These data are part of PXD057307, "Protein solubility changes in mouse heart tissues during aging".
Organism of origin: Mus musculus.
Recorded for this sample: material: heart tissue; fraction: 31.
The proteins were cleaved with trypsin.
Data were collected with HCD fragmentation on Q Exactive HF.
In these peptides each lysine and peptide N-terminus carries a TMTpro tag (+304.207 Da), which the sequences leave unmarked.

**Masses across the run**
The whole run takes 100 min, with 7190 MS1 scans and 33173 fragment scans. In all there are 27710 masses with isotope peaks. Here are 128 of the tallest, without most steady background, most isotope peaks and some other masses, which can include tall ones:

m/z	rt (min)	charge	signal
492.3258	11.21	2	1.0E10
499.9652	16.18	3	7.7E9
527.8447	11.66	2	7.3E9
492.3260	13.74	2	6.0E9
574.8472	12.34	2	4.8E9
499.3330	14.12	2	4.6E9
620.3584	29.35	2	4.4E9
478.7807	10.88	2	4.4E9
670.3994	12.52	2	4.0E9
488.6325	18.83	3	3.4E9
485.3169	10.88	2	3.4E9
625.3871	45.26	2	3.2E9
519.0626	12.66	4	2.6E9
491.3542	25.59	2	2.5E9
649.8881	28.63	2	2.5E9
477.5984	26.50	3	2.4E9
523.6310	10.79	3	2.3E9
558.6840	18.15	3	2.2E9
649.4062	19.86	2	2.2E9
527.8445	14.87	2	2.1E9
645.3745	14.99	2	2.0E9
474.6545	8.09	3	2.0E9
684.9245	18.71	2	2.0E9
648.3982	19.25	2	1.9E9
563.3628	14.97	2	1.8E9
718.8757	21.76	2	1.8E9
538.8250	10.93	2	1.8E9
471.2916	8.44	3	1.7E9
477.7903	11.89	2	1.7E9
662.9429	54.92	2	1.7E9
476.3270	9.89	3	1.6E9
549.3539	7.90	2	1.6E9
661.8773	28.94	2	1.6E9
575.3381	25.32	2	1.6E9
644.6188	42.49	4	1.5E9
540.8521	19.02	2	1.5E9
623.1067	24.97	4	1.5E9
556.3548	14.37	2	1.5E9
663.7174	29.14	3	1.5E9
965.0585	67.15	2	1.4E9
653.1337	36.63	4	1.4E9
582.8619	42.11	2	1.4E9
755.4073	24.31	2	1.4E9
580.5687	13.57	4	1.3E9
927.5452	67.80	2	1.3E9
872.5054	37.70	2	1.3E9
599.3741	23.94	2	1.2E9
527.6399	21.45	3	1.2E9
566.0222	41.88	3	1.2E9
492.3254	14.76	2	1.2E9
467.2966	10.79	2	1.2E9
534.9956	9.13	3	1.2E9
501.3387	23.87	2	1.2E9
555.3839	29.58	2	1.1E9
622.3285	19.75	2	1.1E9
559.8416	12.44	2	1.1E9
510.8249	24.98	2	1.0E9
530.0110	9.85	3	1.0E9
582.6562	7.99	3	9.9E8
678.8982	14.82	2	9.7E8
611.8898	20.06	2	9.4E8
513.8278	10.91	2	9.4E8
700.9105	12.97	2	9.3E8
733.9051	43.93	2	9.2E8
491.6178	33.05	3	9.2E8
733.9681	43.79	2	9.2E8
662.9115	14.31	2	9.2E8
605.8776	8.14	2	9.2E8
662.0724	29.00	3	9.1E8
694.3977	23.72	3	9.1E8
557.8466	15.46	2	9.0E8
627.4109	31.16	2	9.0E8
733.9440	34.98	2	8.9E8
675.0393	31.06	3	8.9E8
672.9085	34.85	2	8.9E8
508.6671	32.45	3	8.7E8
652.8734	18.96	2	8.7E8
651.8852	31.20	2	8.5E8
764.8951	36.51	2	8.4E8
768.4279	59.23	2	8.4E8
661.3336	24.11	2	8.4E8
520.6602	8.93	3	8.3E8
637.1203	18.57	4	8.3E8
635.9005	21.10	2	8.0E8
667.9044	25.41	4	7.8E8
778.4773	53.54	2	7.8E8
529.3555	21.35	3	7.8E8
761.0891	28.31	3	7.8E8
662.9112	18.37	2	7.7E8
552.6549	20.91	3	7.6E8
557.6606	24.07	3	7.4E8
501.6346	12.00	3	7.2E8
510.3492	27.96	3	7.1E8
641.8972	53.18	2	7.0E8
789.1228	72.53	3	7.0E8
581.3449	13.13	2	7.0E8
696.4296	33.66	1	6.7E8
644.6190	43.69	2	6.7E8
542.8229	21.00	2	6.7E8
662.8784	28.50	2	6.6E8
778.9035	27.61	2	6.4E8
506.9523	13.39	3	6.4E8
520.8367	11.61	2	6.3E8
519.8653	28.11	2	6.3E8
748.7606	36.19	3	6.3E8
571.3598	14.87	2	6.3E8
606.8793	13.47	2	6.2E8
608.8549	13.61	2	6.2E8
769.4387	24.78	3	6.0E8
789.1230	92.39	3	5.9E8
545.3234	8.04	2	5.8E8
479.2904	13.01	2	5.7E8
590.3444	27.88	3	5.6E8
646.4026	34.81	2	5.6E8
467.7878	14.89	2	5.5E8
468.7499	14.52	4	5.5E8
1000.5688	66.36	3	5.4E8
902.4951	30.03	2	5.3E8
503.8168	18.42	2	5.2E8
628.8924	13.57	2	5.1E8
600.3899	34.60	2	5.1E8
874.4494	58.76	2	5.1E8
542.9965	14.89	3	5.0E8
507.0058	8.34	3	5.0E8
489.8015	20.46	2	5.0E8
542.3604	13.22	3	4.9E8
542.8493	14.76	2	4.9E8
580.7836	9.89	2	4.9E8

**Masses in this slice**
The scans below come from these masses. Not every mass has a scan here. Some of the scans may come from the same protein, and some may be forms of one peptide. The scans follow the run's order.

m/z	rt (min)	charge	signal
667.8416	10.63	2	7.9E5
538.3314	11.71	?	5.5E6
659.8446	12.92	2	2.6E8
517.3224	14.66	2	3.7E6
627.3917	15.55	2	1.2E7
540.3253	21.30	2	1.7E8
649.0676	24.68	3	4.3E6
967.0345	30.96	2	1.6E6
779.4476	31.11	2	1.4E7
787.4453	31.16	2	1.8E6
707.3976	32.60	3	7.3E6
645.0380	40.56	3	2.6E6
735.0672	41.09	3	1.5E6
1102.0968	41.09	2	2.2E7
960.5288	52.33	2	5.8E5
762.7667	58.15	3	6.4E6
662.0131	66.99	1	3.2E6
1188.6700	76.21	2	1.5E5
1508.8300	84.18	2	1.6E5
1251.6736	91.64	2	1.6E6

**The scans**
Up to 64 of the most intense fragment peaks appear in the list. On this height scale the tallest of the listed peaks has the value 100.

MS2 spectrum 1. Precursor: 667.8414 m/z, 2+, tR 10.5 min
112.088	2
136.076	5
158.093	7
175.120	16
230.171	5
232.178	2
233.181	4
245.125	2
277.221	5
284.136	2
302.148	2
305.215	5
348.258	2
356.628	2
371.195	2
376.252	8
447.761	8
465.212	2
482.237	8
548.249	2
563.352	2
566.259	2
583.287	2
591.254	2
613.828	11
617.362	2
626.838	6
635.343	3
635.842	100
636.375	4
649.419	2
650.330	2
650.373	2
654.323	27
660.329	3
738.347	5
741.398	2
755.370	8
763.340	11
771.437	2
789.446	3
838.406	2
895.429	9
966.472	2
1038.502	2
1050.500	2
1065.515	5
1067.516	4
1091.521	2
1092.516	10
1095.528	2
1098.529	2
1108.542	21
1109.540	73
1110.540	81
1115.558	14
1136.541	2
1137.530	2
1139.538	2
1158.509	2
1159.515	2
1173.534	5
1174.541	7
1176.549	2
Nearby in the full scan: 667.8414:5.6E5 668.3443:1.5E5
Labelled peaks: parent-CH4SO++ at 635.842, y_6 at 654.323, y_1 at 175.120, y_9-CH4SO at 895.429, b_1 at 376.252, y_7 at 755.370, y_4 at 482.237, y_1-NH3 at 158.093, imm(Y) at 136.076, y_7-NH3 at 738.347, tag ion at 305.215, b_6-CH4SO at 789.446, y_5-NH3 at 566.259, y_2-NH3 at 245.125, y_3-NH3 at 302.148, y_5 at 583.287, b_4-CH4SO at 617.362, imm(R-NH3) at 112.088, y_8-CH4SO at 838.406, a_1 at 348.258, y_4-NH3 at 465.212
Peptide call: AGM[+15.9949]TATYGSR (confidence 0.99)

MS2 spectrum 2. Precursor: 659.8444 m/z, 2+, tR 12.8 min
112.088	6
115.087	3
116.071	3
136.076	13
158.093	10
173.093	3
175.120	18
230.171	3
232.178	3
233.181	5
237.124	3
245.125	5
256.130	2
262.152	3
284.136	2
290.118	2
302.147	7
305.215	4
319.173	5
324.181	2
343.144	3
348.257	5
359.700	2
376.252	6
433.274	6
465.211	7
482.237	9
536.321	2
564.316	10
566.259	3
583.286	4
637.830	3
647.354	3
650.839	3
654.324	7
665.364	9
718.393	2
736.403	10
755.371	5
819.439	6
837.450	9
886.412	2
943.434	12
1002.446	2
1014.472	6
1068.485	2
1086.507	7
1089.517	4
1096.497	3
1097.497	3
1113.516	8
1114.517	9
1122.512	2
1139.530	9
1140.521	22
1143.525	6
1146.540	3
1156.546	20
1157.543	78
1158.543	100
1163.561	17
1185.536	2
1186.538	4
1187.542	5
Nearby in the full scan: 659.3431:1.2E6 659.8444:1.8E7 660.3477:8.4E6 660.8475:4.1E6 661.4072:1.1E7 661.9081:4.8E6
Relative to scan 1, the neutral mass is about 15.99 Da lighter. Recurring here: scan 1's b_1, y_1, y_4, y_5, y_6 and y_7.
Labelled peaks: y_1 at 175.120, imm(Y) at 136.076, y_9 at 943.434, b_3 at 564.316, b_5 at 736.403, y_1-NH3 at 158.093, b_6 at 837.450, y_4 at 482.237, b_4 at 665.364, y_3-NH3 at 302.147, y_4-NH3 at 465.211, y_6 at 654.324, b_6-H2O at 819.439, b_1 at 376.252, imm(R-NH3) at 112.088, b_2 at 433.274, y_3 at 319.173, y_2-NH3 at 245.125, y_7 at 755.371, a_1 at 348.257, tag ion at 305.215, y_5 at 583.286, b_4-H2O at 647.354, y_5-NH3 at 566.259, y_2 at 262.152, parent-H2O++ at 650.839, a_3 at 536.321, y_8 at 886.412, b_5-H2O at 718.393, int(GMT) at 290.118
Peptide call: AGMTATYGSR (confidence 0.99)

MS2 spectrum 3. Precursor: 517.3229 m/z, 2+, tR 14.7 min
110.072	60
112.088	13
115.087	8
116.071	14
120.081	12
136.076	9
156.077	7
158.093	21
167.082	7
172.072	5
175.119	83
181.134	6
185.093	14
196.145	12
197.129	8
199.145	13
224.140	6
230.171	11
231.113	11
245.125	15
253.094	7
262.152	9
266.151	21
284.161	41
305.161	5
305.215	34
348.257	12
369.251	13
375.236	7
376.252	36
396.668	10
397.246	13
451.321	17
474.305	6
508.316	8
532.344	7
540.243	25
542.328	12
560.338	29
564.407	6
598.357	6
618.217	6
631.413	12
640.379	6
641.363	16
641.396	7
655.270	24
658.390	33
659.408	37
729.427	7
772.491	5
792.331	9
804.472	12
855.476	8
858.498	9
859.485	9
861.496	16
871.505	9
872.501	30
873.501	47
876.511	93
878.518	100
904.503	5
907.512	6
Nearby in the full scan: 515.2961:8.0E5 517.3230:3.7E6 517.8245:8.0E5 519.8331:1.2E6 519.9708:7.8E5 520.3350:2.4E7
Labelled peaks: y_1 at 175.119, int(PSV) at 284.161, b_4 at 659.408, b_1 at 376.252, tag ion at 305.215, y_6 at 658.390, b_3 at 560.338, y_1-NH3 at 158.093, int(PSV-H2O) at 266.151, y_6-NH3 at 641.363, y_2-NH3 at 245.125, imm(R-NH3) at 112.088, int(PSVI) at 397.246, a_1 at 348.257, a_4 at 631.413, b_3-H2O at 542.328, y_2 at 262.152, parent-H2O++ at 508.316, y_3 at 375.236, b_4-H2O at 641.396, a_3 at 532.344, y_6-H2O at 640.379, y_4 at 474.305, b_5 at 772.491
Peptide call: APSVISR (confidence 0.95)

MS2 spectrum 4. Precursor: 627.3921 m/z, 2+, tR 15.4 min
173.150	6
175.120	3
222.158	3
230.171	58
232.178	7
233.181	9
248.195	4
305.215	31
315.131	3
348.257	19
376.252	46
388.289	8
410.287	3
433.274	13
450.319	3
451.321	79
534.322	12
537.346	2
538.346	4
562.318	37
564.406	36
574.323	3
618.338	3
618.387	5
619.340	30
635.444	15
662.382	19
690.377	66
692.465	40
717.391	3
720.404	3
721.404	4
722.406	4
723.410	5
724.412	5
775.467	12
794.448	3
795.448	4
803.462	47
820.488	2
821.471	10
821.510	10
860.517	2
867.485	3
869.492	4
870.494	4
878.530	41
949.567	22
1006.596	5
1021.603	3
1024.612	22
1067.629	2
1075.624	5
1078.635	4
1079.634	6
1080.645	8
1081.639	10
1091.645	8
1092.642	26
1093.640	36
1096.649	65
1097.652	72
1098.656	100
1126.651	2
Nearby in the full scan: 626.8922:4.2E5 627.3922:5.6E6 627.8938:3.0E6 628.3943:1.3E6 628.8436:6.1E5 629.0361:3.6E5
Labelled peaks: y_1 at 451.321, b_5 at 690.377, b_6 at 803.462, b_1 at 376.252, y_6 at 878.530, y_4 at 692.465, b_3 at 562.318, y_2 at 564.406, tag ion at 305.215, b_4 at 619.340, a_5 at 662.382, a_1 at 348.257, y_3 at 635.444, b_2 at 433.274, a_3 at 534.322, a_6 at 775.467, y_5 at 821.510, parent-H2O++ at 618.387, int(GEGA) at 315.131, y_6-H2O at 860.517
Peptide call: AGEGALK (confidence 0.99)

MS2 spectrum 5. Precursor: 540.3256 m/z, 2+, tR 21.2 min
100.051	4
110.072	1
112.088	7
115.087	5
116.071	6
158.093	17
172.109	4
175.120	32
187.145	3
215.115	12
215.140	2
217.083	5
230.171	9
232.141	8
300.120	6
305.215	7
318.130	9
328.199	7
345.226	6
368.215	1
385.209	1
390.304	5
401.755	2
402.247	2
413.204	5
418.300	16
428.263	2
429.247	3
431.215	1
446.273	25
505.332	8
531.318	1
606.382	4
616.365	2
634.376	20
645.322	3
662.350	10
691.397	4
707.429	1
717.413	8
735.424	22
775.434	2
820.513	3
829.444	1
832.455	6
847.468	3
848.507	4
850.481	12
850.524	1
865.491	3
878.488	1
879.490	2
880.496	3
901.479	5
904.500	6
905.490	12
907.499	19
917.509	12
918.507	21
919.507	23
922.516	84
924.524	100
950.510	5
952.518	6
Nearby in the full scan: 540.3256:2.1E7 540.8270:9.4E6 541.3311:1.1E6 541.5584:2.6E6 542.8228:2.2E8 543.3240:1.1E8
Labelled peaks: y_1 at 175.120, y_4 at 446.273, b_4 at 735.424, b_3 at 634.376, y_1-NH3 at 158.093, b_1 at 418.300, y_2-NH3 at 215.115, y_6 at 662.350, int(SET) at 318.130, b_4-H2O at 717.413, b_2 at 505.332, y_2 at 232.141, y_3-NH3 at 328.199, tag ion at 305.215, imm(R-NH3) at 112.088, y_3 at 345.226, int(SET-H2O) at 300.120, a_1 at 390.304, a_3 at 606.382, b_5 at 848.507, y_4-NH3 at 429.247, a_5 at 820.513, y_6-NH3 at 645.322, y_4-H2O at 428.263, b_3-H2O at 616.365, parent-H2O++ at 531.318, int(SETL) at 431.215, a_4 at 707.429
Peptide call: LSETLGR (confidence 0.99)

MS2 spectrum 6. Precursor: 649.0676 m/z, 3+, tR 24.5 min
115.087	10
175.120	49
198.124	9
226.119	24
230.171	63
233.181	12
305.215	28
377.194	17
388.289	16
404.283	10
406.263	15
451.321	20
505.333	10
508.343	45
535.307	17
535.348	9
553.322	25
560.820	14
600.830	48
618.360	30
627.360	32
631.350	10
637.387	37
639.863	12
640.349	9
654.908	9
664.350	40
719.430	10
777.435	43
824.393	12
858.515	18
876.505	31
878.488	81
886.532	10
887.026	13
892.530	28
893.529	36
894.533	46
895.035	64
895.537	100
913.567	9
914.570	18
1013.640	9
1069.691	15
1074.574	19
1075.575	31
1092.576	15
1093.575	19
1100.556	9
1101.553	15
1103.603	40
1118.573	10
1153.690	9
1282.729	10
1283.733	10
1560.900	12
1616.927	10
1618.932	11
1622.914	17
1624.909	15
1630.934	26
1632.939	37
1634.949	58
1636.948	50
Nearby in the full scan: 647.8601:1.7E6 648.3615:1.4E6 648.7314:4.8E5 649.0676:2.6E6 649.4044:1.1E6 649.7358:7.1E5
Labelled peaks: y_2 at 508.343, b_4 at 777.435, b_3 at 664.350, y_3 at 637.387, b_5 at 876.505, tag ion at 305.215, y_1 at 451.321, b_2 at 535.307, b_1 at 406.263, y_4 at 1069.691, b_7++ at 719.430, b_6++ at 654.908, y_4++ at 535.348
Peptide call: TEEIVKEGK (confidence 0.99)

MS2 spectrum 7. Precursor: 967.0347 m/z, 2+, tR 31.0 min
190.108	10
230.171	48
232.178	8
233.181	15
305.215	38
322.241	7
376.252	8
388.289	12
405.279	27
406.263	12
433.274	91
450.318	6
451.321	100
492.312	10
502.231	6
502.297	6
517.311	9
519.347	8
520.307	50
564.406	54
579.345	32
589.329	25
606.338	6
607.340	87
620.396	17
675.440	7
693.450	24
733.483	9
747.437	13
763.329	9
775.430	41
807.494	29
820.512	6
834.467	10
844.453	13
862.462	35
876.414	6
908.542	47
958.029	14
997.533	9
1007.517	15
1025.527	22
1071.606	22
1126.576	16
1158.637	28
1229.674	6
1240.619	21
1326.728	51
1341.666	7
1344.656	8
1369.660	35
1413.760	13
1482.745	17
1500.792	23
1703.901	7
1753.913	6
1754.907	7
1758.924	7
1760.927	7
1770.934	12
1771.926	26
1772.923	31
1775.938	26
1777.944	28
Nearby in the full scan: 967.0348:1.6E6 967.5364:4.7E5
Labelled peaks: y_1 at 451.321, b_1 at 433.274, b_3 at 607.340, y_2 at 564.406, y_9 at 1326.728, b_2 at 520.307, y_5 at 908.542, b_5 at 775.430, tag ion at 305.215, b_10 at 1369.660, b_6 at 862.462, a_3 at 579.345, y_4 at 807.494, y_7 at 1158.637, a_1 at 405.279, b_3-H2O at 589.329, y_3 at 693.450, y_11 at 1500.792, b_7 at 1025.527, y_6 at 1071.606, b_9 at 1240.619, b_11 at 1482.745, b_8 at 1126.576, b_7-H2O at 1007.517, parent-H2O++ at 958.029, y_10 at 1413.760, b_6-H2O at 844.453, a_5 at 747.437, a_6 at 834.467, a_2 at 492.312, a_7 at 997.533, y_3-H2O at 675.440, a_10 at 1341.666, b_2-H2O at 502.297, y_8 at 1229.674, y_8-H2O++ at 606.338
Peptide call: QSSPASYTNELK (confidence 0.99)

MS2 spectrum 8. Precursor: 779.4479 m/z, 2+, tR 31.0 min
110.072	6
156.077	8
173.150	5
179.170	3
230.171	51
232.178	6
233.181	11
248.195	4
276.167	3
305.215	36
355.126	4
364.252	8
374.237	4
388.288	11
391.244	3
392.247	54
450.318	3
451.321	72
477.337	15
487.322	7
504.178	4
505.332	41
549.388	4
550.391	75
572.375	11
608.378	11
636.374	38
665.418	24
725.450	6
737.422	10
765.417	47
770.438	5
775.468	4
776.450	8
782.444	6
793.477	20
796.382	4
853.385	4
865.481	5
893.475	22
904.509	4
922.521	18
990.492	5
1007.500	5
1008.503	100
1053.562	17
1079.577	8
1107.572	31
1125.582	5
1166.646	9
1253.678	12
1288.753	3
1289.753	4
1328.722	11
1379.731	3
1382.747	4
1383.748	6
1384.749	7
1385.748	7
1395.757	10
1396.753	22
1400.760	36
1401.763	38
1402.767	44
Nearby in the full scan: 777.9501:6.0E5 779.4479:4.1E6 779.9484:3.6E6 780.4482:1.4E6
Labelled peaks: b_6 at 1008.503, y_2 at 550.391, y_1 at 451.321, b_1 at 392.247, b_4 at 765.417, b_2 at 505.332, b_3 at 636.374, tag ion at 305.215, b_7 at 1107.572, y_3 at 665.418, b_5 at 893.475, y_4 at 793.477, y_5 at 922.521, y_6 at 1053.562, a_2 at 477.337, a_3 at 608.378, a_4 at 737.422, y_7 at 1166.646, a_1 at 364.252, a_7 at 1079.577, y_4-NH3 at 776.450, b_2-H2O at 487.322, b_6-H2O at 990.492, a_5 at 865.481, parent-H2O++ at 770.438, int(MEQD) at 504.178, y_5-H2O at 904.509, y_4-H2O at 775.468
Peptide call: SLMEQDVK (confidence 0.99)

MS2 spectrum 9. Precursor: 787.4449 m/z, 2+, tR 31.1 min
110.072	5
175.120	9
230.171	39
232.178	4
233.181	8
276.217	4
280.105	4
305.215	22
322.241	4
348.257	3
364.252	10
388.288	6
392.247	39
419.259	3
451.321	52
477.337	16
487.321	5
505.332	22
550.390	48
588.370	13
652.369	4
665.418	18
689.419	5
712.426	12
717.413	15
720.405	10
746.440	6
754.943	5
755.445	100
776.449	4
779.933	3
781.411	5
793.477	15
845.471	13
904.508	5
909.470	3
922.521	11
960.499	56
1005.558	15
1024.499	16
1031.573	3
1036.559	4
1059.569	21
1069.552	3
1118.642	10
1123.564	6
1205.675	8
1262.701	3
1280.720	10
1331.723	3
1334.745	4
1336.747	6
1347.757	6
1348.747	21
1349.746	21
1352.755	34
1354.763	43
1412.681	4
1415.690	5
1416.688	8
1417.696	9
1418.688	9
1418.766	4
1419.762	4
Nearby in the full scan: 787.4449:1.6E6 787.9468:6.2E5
Against scan 8, the neutral mass is about 15.99 Da heavier. The peaks in common include scan 8's b_1, b_2, y_1, y_2, y_3, y_4 and y_5. Shifted by that mass: scan 8's b_3 to 652.369, b_4 to 781.411, b_5 to 909.470, b_6 to 1024.499, b_7 to 1123.564.
Labelled peaks: parent-CH4SO++ at 755.445, b_6-CH4SO at 960.499, y_1 at 451.321, y_2 at 550.390, b_1 at 392.247, b_2 at 505.332, tag ion at 305.215, b_7-CH4SO at 1059.569, y_3 at 665.418, a_2 at 477.337, b_6 at 1024.499, b_4-CH4SO at 717.413, y_4 at 793.477, y_6-CH4SO at 1005.558, b_3-CH4SO at 588.370, b_5-CH4SO at 845.471, y_5 at 922.521, a_1 at 364.252, y_7-CH4SO at 1118.642, b_7 at 1123.564, y_5-H2O at 904.508, b_4 at 781.411, b_2-H2O at 487.321, b_3 at 652.369, y_4-NH3 at 776.449, b_5 at 909.470, y_6 at 1069.552
Peptide call: SLM[+15.9949]EQDVK (confidence 0.99)

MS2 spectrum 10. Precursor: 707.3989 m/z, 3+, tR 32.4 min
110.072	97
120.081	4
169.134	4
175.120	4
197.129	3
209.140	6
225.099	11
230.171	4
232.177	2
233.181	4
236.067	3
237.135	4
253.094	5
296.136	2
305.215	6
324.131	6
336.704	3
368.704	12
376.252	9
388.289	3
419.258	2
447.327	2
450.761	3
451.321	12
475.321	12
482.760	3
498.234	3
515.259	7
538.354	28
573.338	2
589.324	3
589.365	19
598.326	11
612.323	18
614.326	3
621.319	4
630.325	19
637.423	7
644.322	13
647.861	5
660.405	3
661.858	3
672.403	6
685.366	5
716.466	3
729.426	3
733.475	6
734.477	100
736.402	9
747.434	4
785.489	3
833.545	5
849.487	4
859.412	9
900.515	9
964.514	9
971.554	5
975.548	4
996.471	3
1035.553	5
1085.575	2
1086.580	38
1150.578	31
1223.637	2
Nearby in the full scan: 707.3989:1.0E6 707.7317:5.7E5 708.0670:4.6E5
Labelled peaks: y_4 at 734.477, imm(H) at 110.072, b_8-CH4SO at 1086.580, b_8 at 1150.578, y_2 at 538.354, b_3 at 589.365, b_9++ at 644.322, y_1 at 451.321, b_2 at 475.321, int(DH-CO) at 225.099, b_4 at 736.402, b_1 at 376.252, b_6-CH4SO at 900.515, b_6 at 964.514, y_3 at 637.423, b_4-CH4SO at 672.403, tag ion at 305.215, int(HV-CO) at 209.140, int(ADH) at 324.131, b_7 at 1035.553, y_5 at 833.545, b_7-CH4SO at 971.554, int(DH) at 253.094, int(VP-CO) at 169.134, int(HV) at 237.135, b_5 at 849.487, b_5-CH4SO at 785.489, y_4-H2O at 716.466, int(VP) at 197.129, a_2 at 447.327, b_9-CH4SO at 1223.637
Peptide call: AVNM[+15.9949]LDADHVPVSK (confidence 0.99)

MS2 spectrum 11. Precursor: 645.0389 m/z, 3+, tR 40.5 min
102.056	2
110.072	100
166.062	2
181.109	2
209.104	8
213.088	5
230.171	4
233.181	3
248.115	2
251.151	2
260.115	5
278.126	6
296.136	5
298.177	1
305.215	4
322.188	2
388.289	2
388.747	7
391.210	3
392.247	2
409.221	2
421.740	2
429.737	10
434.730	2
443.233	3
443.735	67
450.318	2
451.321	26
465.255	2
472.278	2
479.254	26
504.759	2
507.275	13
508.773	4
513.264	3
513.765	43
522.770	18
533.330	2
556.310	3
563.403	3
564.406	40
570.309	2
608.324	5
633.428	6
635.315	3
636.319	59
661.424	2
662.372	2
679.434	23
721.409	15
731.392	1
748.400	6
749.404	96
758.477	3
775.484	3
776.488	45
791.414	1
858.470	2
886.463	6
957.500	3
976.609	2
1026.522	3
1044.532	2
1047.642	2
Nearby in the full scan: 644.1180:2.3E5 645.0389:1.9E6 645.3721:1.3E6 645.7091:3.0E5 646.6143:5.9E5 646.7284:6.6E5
Labelled peaks: imm(H) at 110.072, b_4 at 749.404, b_5++ at 443.735, b_3 at 636.319, y_4 at 776.488, b_7-H2O++ at 513.765, y_2 at 564.406, y_1 at 451.321, b_6++ at 479.254, y_3 at 679.434, b_7++ at 522.770, a_4 at 721.409, b_2 at 507.275, int(HA) at 209.104, y_4++ at 388.747, int(HAS-H2O) at 278.126, b_5 at 886.463, a_3 at 608.324, int(PD) at 213.088, int(HAS) at 296.136, tag ion at 305.215, y_4-H2O at 758.477, b_7-H2O at 1026.522, b_6 at 957.500, int(IH) at 251.151, b_1 at 392.247, b_7 at 1044.532, int(HA-CO) at 181.109, a_5 at 858.470, b_5-H2O++ at 434.730, y_6 at 976.609, b_8-H2O++ at 570.309, y_3-H2O at 661.424, int(IHA) at 322.188, int(IHAS) at 409.221, y_7 at 1047.642, imm(E) at 102.056, b_4-H2O at 731.392, int(SLP) at 298.177
Peptide call: SDEIHASLPDLK (confidence 0.99)

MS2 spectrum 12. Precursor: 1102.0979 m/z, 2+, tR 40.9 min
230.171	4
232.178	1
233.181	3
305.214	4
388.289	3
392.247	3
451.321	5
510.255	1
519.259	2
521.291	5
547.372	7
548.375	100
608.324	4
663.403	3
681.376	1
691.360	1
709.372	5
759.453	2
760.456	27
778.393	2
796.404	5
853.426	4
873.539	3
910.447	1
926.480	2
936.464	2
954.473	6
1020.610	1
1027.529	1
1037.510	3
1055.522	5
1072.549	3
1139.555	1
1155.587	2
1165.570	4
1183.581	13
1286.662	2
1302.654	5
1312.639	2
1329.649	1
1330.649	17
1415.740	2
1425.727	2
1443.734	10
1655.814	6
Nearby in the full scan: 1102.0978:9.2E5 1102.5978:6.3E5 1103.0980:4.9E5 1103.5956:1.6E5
Labelled peaks: y_2 at 548.375, y_4 at 760.456, b_10 at 1330.649, b_9 at 1183.581, b_11 at 1443.734, b_13 at 1655.814, b_7 at 954.473, b_5 at 796.404, y_1 at 451.321, a_10 at 1302.654, b_2 at 521.291, b_4 at 709.372, b_8 at 1055.522, b_3 at 608.324, b_6 at 853.426, tag ion at 305.214, b_9-H2O at 1165.570, b_1 at 392.247, b_8-H2O at 1037.510, y_5 at 873.539, y_3 at 663.403, b_10-H2O at 1312.639, a_11 at 1415.740, b_7-H2O at 936.464, a_9 at 1155.587, b_5-H2O at 778.393, a_7 at 926.480, b_11-H2O at 1425.727, a_4 at 681.376, y_6 at 1020.610, a_8 at 1027.529, b_4-H2O at 691.360
Peptide call: SESTSGTTQFIPDPK (confidence 0.99)

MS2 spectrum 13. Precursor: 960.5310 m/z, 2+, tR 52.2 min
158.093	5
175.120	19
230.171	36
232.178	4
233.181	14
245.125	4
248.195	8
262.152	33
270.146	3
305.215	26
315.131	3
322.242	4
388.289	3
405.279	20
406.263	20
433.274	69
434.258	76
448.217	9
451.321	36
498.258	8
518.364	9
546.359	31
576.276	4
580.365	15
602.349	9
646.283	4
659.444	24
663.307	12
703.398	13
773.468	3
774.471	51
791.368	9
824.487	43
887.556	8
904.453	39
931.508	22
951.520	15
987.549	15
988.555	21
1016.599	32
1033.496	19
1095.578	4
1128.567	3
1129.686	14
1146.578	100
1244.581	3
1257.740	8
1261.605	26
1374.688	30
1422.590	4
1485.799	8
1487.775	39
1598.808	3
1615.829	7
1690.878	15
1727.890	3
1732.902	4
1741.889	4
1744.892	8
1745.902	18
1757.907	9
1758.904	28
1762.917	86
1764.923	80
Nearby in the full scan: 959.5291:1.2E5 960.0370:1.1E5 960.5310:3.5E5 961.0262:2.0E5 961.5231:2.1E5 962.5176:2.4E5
Labelled peaks: y_10 at 1146.578, b_1 at 433.274, b_4 at 774.471, y_13 at 1487.775, y_8 at 904.453, y_2 at 262.152, b_6 at 1016.599, b_2 at 546.359, y_12 at 1374.688, y_11 at 1261.605, tag ion at 305.215, b_3 at 659.444, a_1 at 405.279, y_9 at 1033.496, y_1 at 175.120, parent-H2O++ at 951.520, b_7 at 1129.686, y_6 at 663.307, y_7 at 791.368, y_4 at 448.217, a_2 at 518.364, b_5 at 887.556, b_8 at 1257.740, y_1-NH3 at 158.093, y_5 at 576.276, y_2-NH3 at 245.125, y_6-NH3 at 646.283, y_10-H2O at 1128.567, y_11-NH3 at 1244.581, int(QGE) at 315.131
Peptide call: QLLDLELQSQGESR (confidence 0.99)

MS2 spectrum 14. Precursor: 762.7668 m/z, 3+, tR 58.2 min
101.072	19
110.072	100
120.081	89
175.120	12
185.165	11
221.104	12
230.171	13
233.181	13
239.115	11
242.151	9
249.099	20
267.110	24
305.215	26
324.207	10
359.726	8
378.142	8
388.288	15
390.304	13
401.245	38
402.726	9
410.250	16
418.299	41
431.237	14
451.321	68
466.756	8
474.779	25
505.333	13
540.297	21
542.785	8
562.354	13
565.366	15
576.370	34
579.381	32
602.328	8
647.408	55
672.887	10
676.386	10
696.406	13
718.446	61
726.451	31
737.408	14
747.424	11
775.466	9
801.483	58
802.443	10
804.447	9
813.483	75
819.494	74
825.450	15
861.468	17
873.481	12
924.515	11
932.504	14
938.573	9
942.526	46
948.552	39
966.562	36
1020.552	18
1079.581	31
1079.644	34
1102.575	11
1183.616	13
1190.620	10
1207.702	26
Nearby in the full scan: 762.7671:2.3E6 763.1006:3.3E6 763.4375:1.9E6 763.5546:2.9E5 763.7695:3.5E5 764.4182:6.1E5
Labelled peaks: imm(H) at 110.072, imm(F) at 120.081, y_4 at 813.483, b_6 at 819.494, y_1 at 451.321, b_5 at 718.446, b_6-H2O at 801.483, b_4 at 647.408, y_5 at 942.526, b_1 at 418.299, b_7-H2O at 948.552, b_7 at 966.562, b_3 at 576.370, b_8 at 1079.644, y_2 at 579.381, y_3 at 726.451, y_6 at 1079.581, tag ion at 305.215, b_9 at 1207.702, int(HE) at 267.110, y_6++ at 540.297, int(HE-H2O) at 249.099, imm(Q) at 101.072, b_11++ at 737.408, a_1 at 390.304, b_2 at 505.333, y_2-NH3 at 562.354, y_5-H2O at 924.515, int(HE-CO) at 239.115, b_10++ at 672.887, y_7-NH3 at 1190.620, a_7 at 938.573, int(IQ) at 242.151
Peptide call: ISAAATFIQHESFQK (confidence 0.99)
Likely co-fragmented peptide: LEEAGGATSVQIEMNK/3 at m/z 762.42, with y_2 at 565.366, b_3 at 676.386, y_3 at 696.406, b_4 at 747.424, b_5 at 804.447, y_4 at 825.450, b_6 at 861.468, b_7 at 932.504

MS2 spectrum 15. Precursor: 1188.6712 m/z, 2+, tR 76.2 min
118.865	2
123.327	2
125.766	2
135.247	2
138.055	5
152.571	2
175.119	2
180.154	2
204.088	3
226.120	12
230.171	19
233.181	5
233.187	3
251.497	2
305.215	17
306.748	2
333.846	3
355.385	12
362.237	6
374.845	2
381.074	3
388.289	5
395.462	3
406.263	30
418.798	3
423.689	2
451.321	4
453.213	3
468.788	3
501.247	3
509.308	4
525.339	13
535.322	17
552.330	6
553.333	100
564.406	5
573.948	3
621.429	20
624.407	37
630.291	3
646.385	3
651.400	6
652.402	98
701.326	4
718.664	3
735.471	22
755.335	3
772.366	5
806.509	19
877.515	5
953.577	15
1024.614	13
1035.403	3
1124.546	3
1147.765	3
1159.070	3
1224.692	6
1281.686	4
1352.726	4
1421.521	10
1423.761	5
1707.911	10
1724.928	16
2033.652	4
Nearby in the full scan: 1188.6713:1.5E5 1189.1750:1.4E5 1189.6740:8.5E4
Labelled peaks: b_2 at 553.333, b_3 at 652.402, a_3 at 624.407, b_1 at 406.263, y_4 at 735.471, y_3 at 621.429, y_5 at 806.509, b_2-H2O at 535.322, tag ion at 305.215, y_13 at 1724.928, y_6 at 953.577, y_7 at 1024.614, a_2 at 525.339, int(PQ) at 226.120, y_13-NH3 at 1707.911, y_9 at 1224.692, b_10 at 1423.761, b_5 at 877.515, y_2 at 564.406, b_9 at 1352.726, int(PQFQEA) at 701.326, b_8 at 1281.686, int(PQFQE) at 630.291, int(PQFQ) at 501.247
Peptide call: TFVPQFQEAAFANGKL (confidence 0.99)

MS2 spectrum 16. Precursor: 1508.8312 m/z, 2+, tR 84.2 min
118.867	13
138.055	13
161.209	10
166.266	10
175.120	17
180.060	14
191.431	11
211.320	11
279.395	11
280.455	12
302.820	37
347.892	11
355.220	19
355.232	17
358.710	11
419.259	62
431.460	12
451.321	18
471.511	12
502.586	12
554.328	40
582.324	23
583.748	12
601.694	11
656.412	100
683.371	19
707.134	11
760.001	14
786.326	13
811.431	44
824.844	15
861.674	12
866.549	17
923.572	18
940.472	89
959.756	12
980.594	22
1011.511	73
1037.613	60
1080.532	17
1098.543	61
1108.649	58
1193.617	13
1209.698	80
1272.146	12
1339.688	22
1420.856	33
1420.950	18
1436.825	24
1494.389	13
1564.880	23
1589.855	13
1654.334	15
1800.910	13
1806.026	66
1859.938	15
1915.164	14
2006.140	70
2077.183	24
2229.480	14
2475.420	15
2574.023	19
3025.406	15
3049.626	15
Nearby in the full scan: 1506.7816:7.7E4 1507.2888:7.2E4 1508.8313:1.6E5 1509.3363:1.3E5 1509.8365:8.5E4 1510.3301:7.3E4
Labelled peaks: y_6 at 656.412, b_5 at 940.472, y_13 at 1209.698, b_6 at 1011.511, y_21 at 2006.140, y_19 at 1806.026, b_1 at 419.259, b_7 at 1098.543, y_11 at 1037.613, y_12 at 1108.649, b_4 at 811.431, a_2 at 554.328, y_22 at 2077.183, y_15 at 1436.825, y_16 at 1564.880, b_2 at 582.324, b_10 at 1339.688, y_10 at 980.594, b_3 at 683.371, y_9 at 923.572, b_7-H2O at 1080.532, y_8 at 866.549, y_1 at 175.120, b_8-H2O at 1193.617
Peptide call: NYTQEASLGALQNLTAGGGPIPTLVAR (confidence 0.99)

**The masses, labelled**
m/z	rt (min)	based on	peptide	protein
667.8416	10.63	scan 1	AGM[+15.9949]TATYGSR	Pkp2
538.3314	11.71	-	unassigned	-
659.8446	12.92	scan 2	AGMTATYGSR	Pkp2
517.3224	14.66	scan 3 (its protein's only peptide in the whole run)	APSVISR	Rgl2 (rests on one peptide)
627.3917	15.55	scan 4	AGEGALK	Gfm1
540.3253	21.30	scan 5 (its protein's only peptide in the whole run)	LSETLGR	Lims1 (rests on one peptide)
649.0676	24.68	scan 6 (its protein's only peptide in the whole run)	TEEIVKEGK	Nudt19 (rests on one peptide)
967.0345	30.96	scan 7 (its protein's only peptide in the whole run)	QSSPASYTNELK	Lima1 (rests on one peptide)
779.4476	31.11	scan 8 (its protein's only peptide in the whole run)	SLMEQDVK	Fermt2 (rests on one peptide)
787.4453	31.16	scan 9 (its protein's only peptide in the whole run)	SLM[+15.9949]EQDVK	Fermt2 (rests on one peptide)
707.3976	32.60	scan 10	AVNM[+15.9949]LDADHVPVSK	Pkp2
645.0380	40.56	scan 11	SDEIHASLPDLK	Apool
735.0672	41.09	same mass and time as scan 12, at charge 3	SESTSGTTQFIPDPK	Apool
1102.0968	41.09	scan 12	SESTSGTTQFIPDPK	Apool
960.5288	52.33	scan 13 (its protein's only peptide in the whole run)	QLLDLELQSQGESR	Csad (rests on one peptide)
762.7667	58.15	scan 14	ISAAATFIQHESFQK	Pkp2
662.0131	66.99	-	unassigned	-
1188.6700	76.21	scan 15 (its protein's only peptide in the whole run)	TFVPQFQEAAFANGKL	Babam2 (rests on one peptide)
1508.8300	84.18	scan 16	NYTQEASLGALQNLTAGGGPIPTLVAR	Pkp2
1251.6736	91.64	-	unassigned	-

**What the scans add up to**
- Scans 1, 2, 10, 14 and 16: 4 peptides of Plakophilin-2 (Pkp2, Q9CQ73). These scans cover residues 113-122, 314-342 and 610-636 of its 795 residues.
- Scans 11 and 12: 2 peptides of MICOS complex subunit Mic27 (Apool, Q78IK4). These scans cover residues 204-215 and 232-246 of its 265 residues.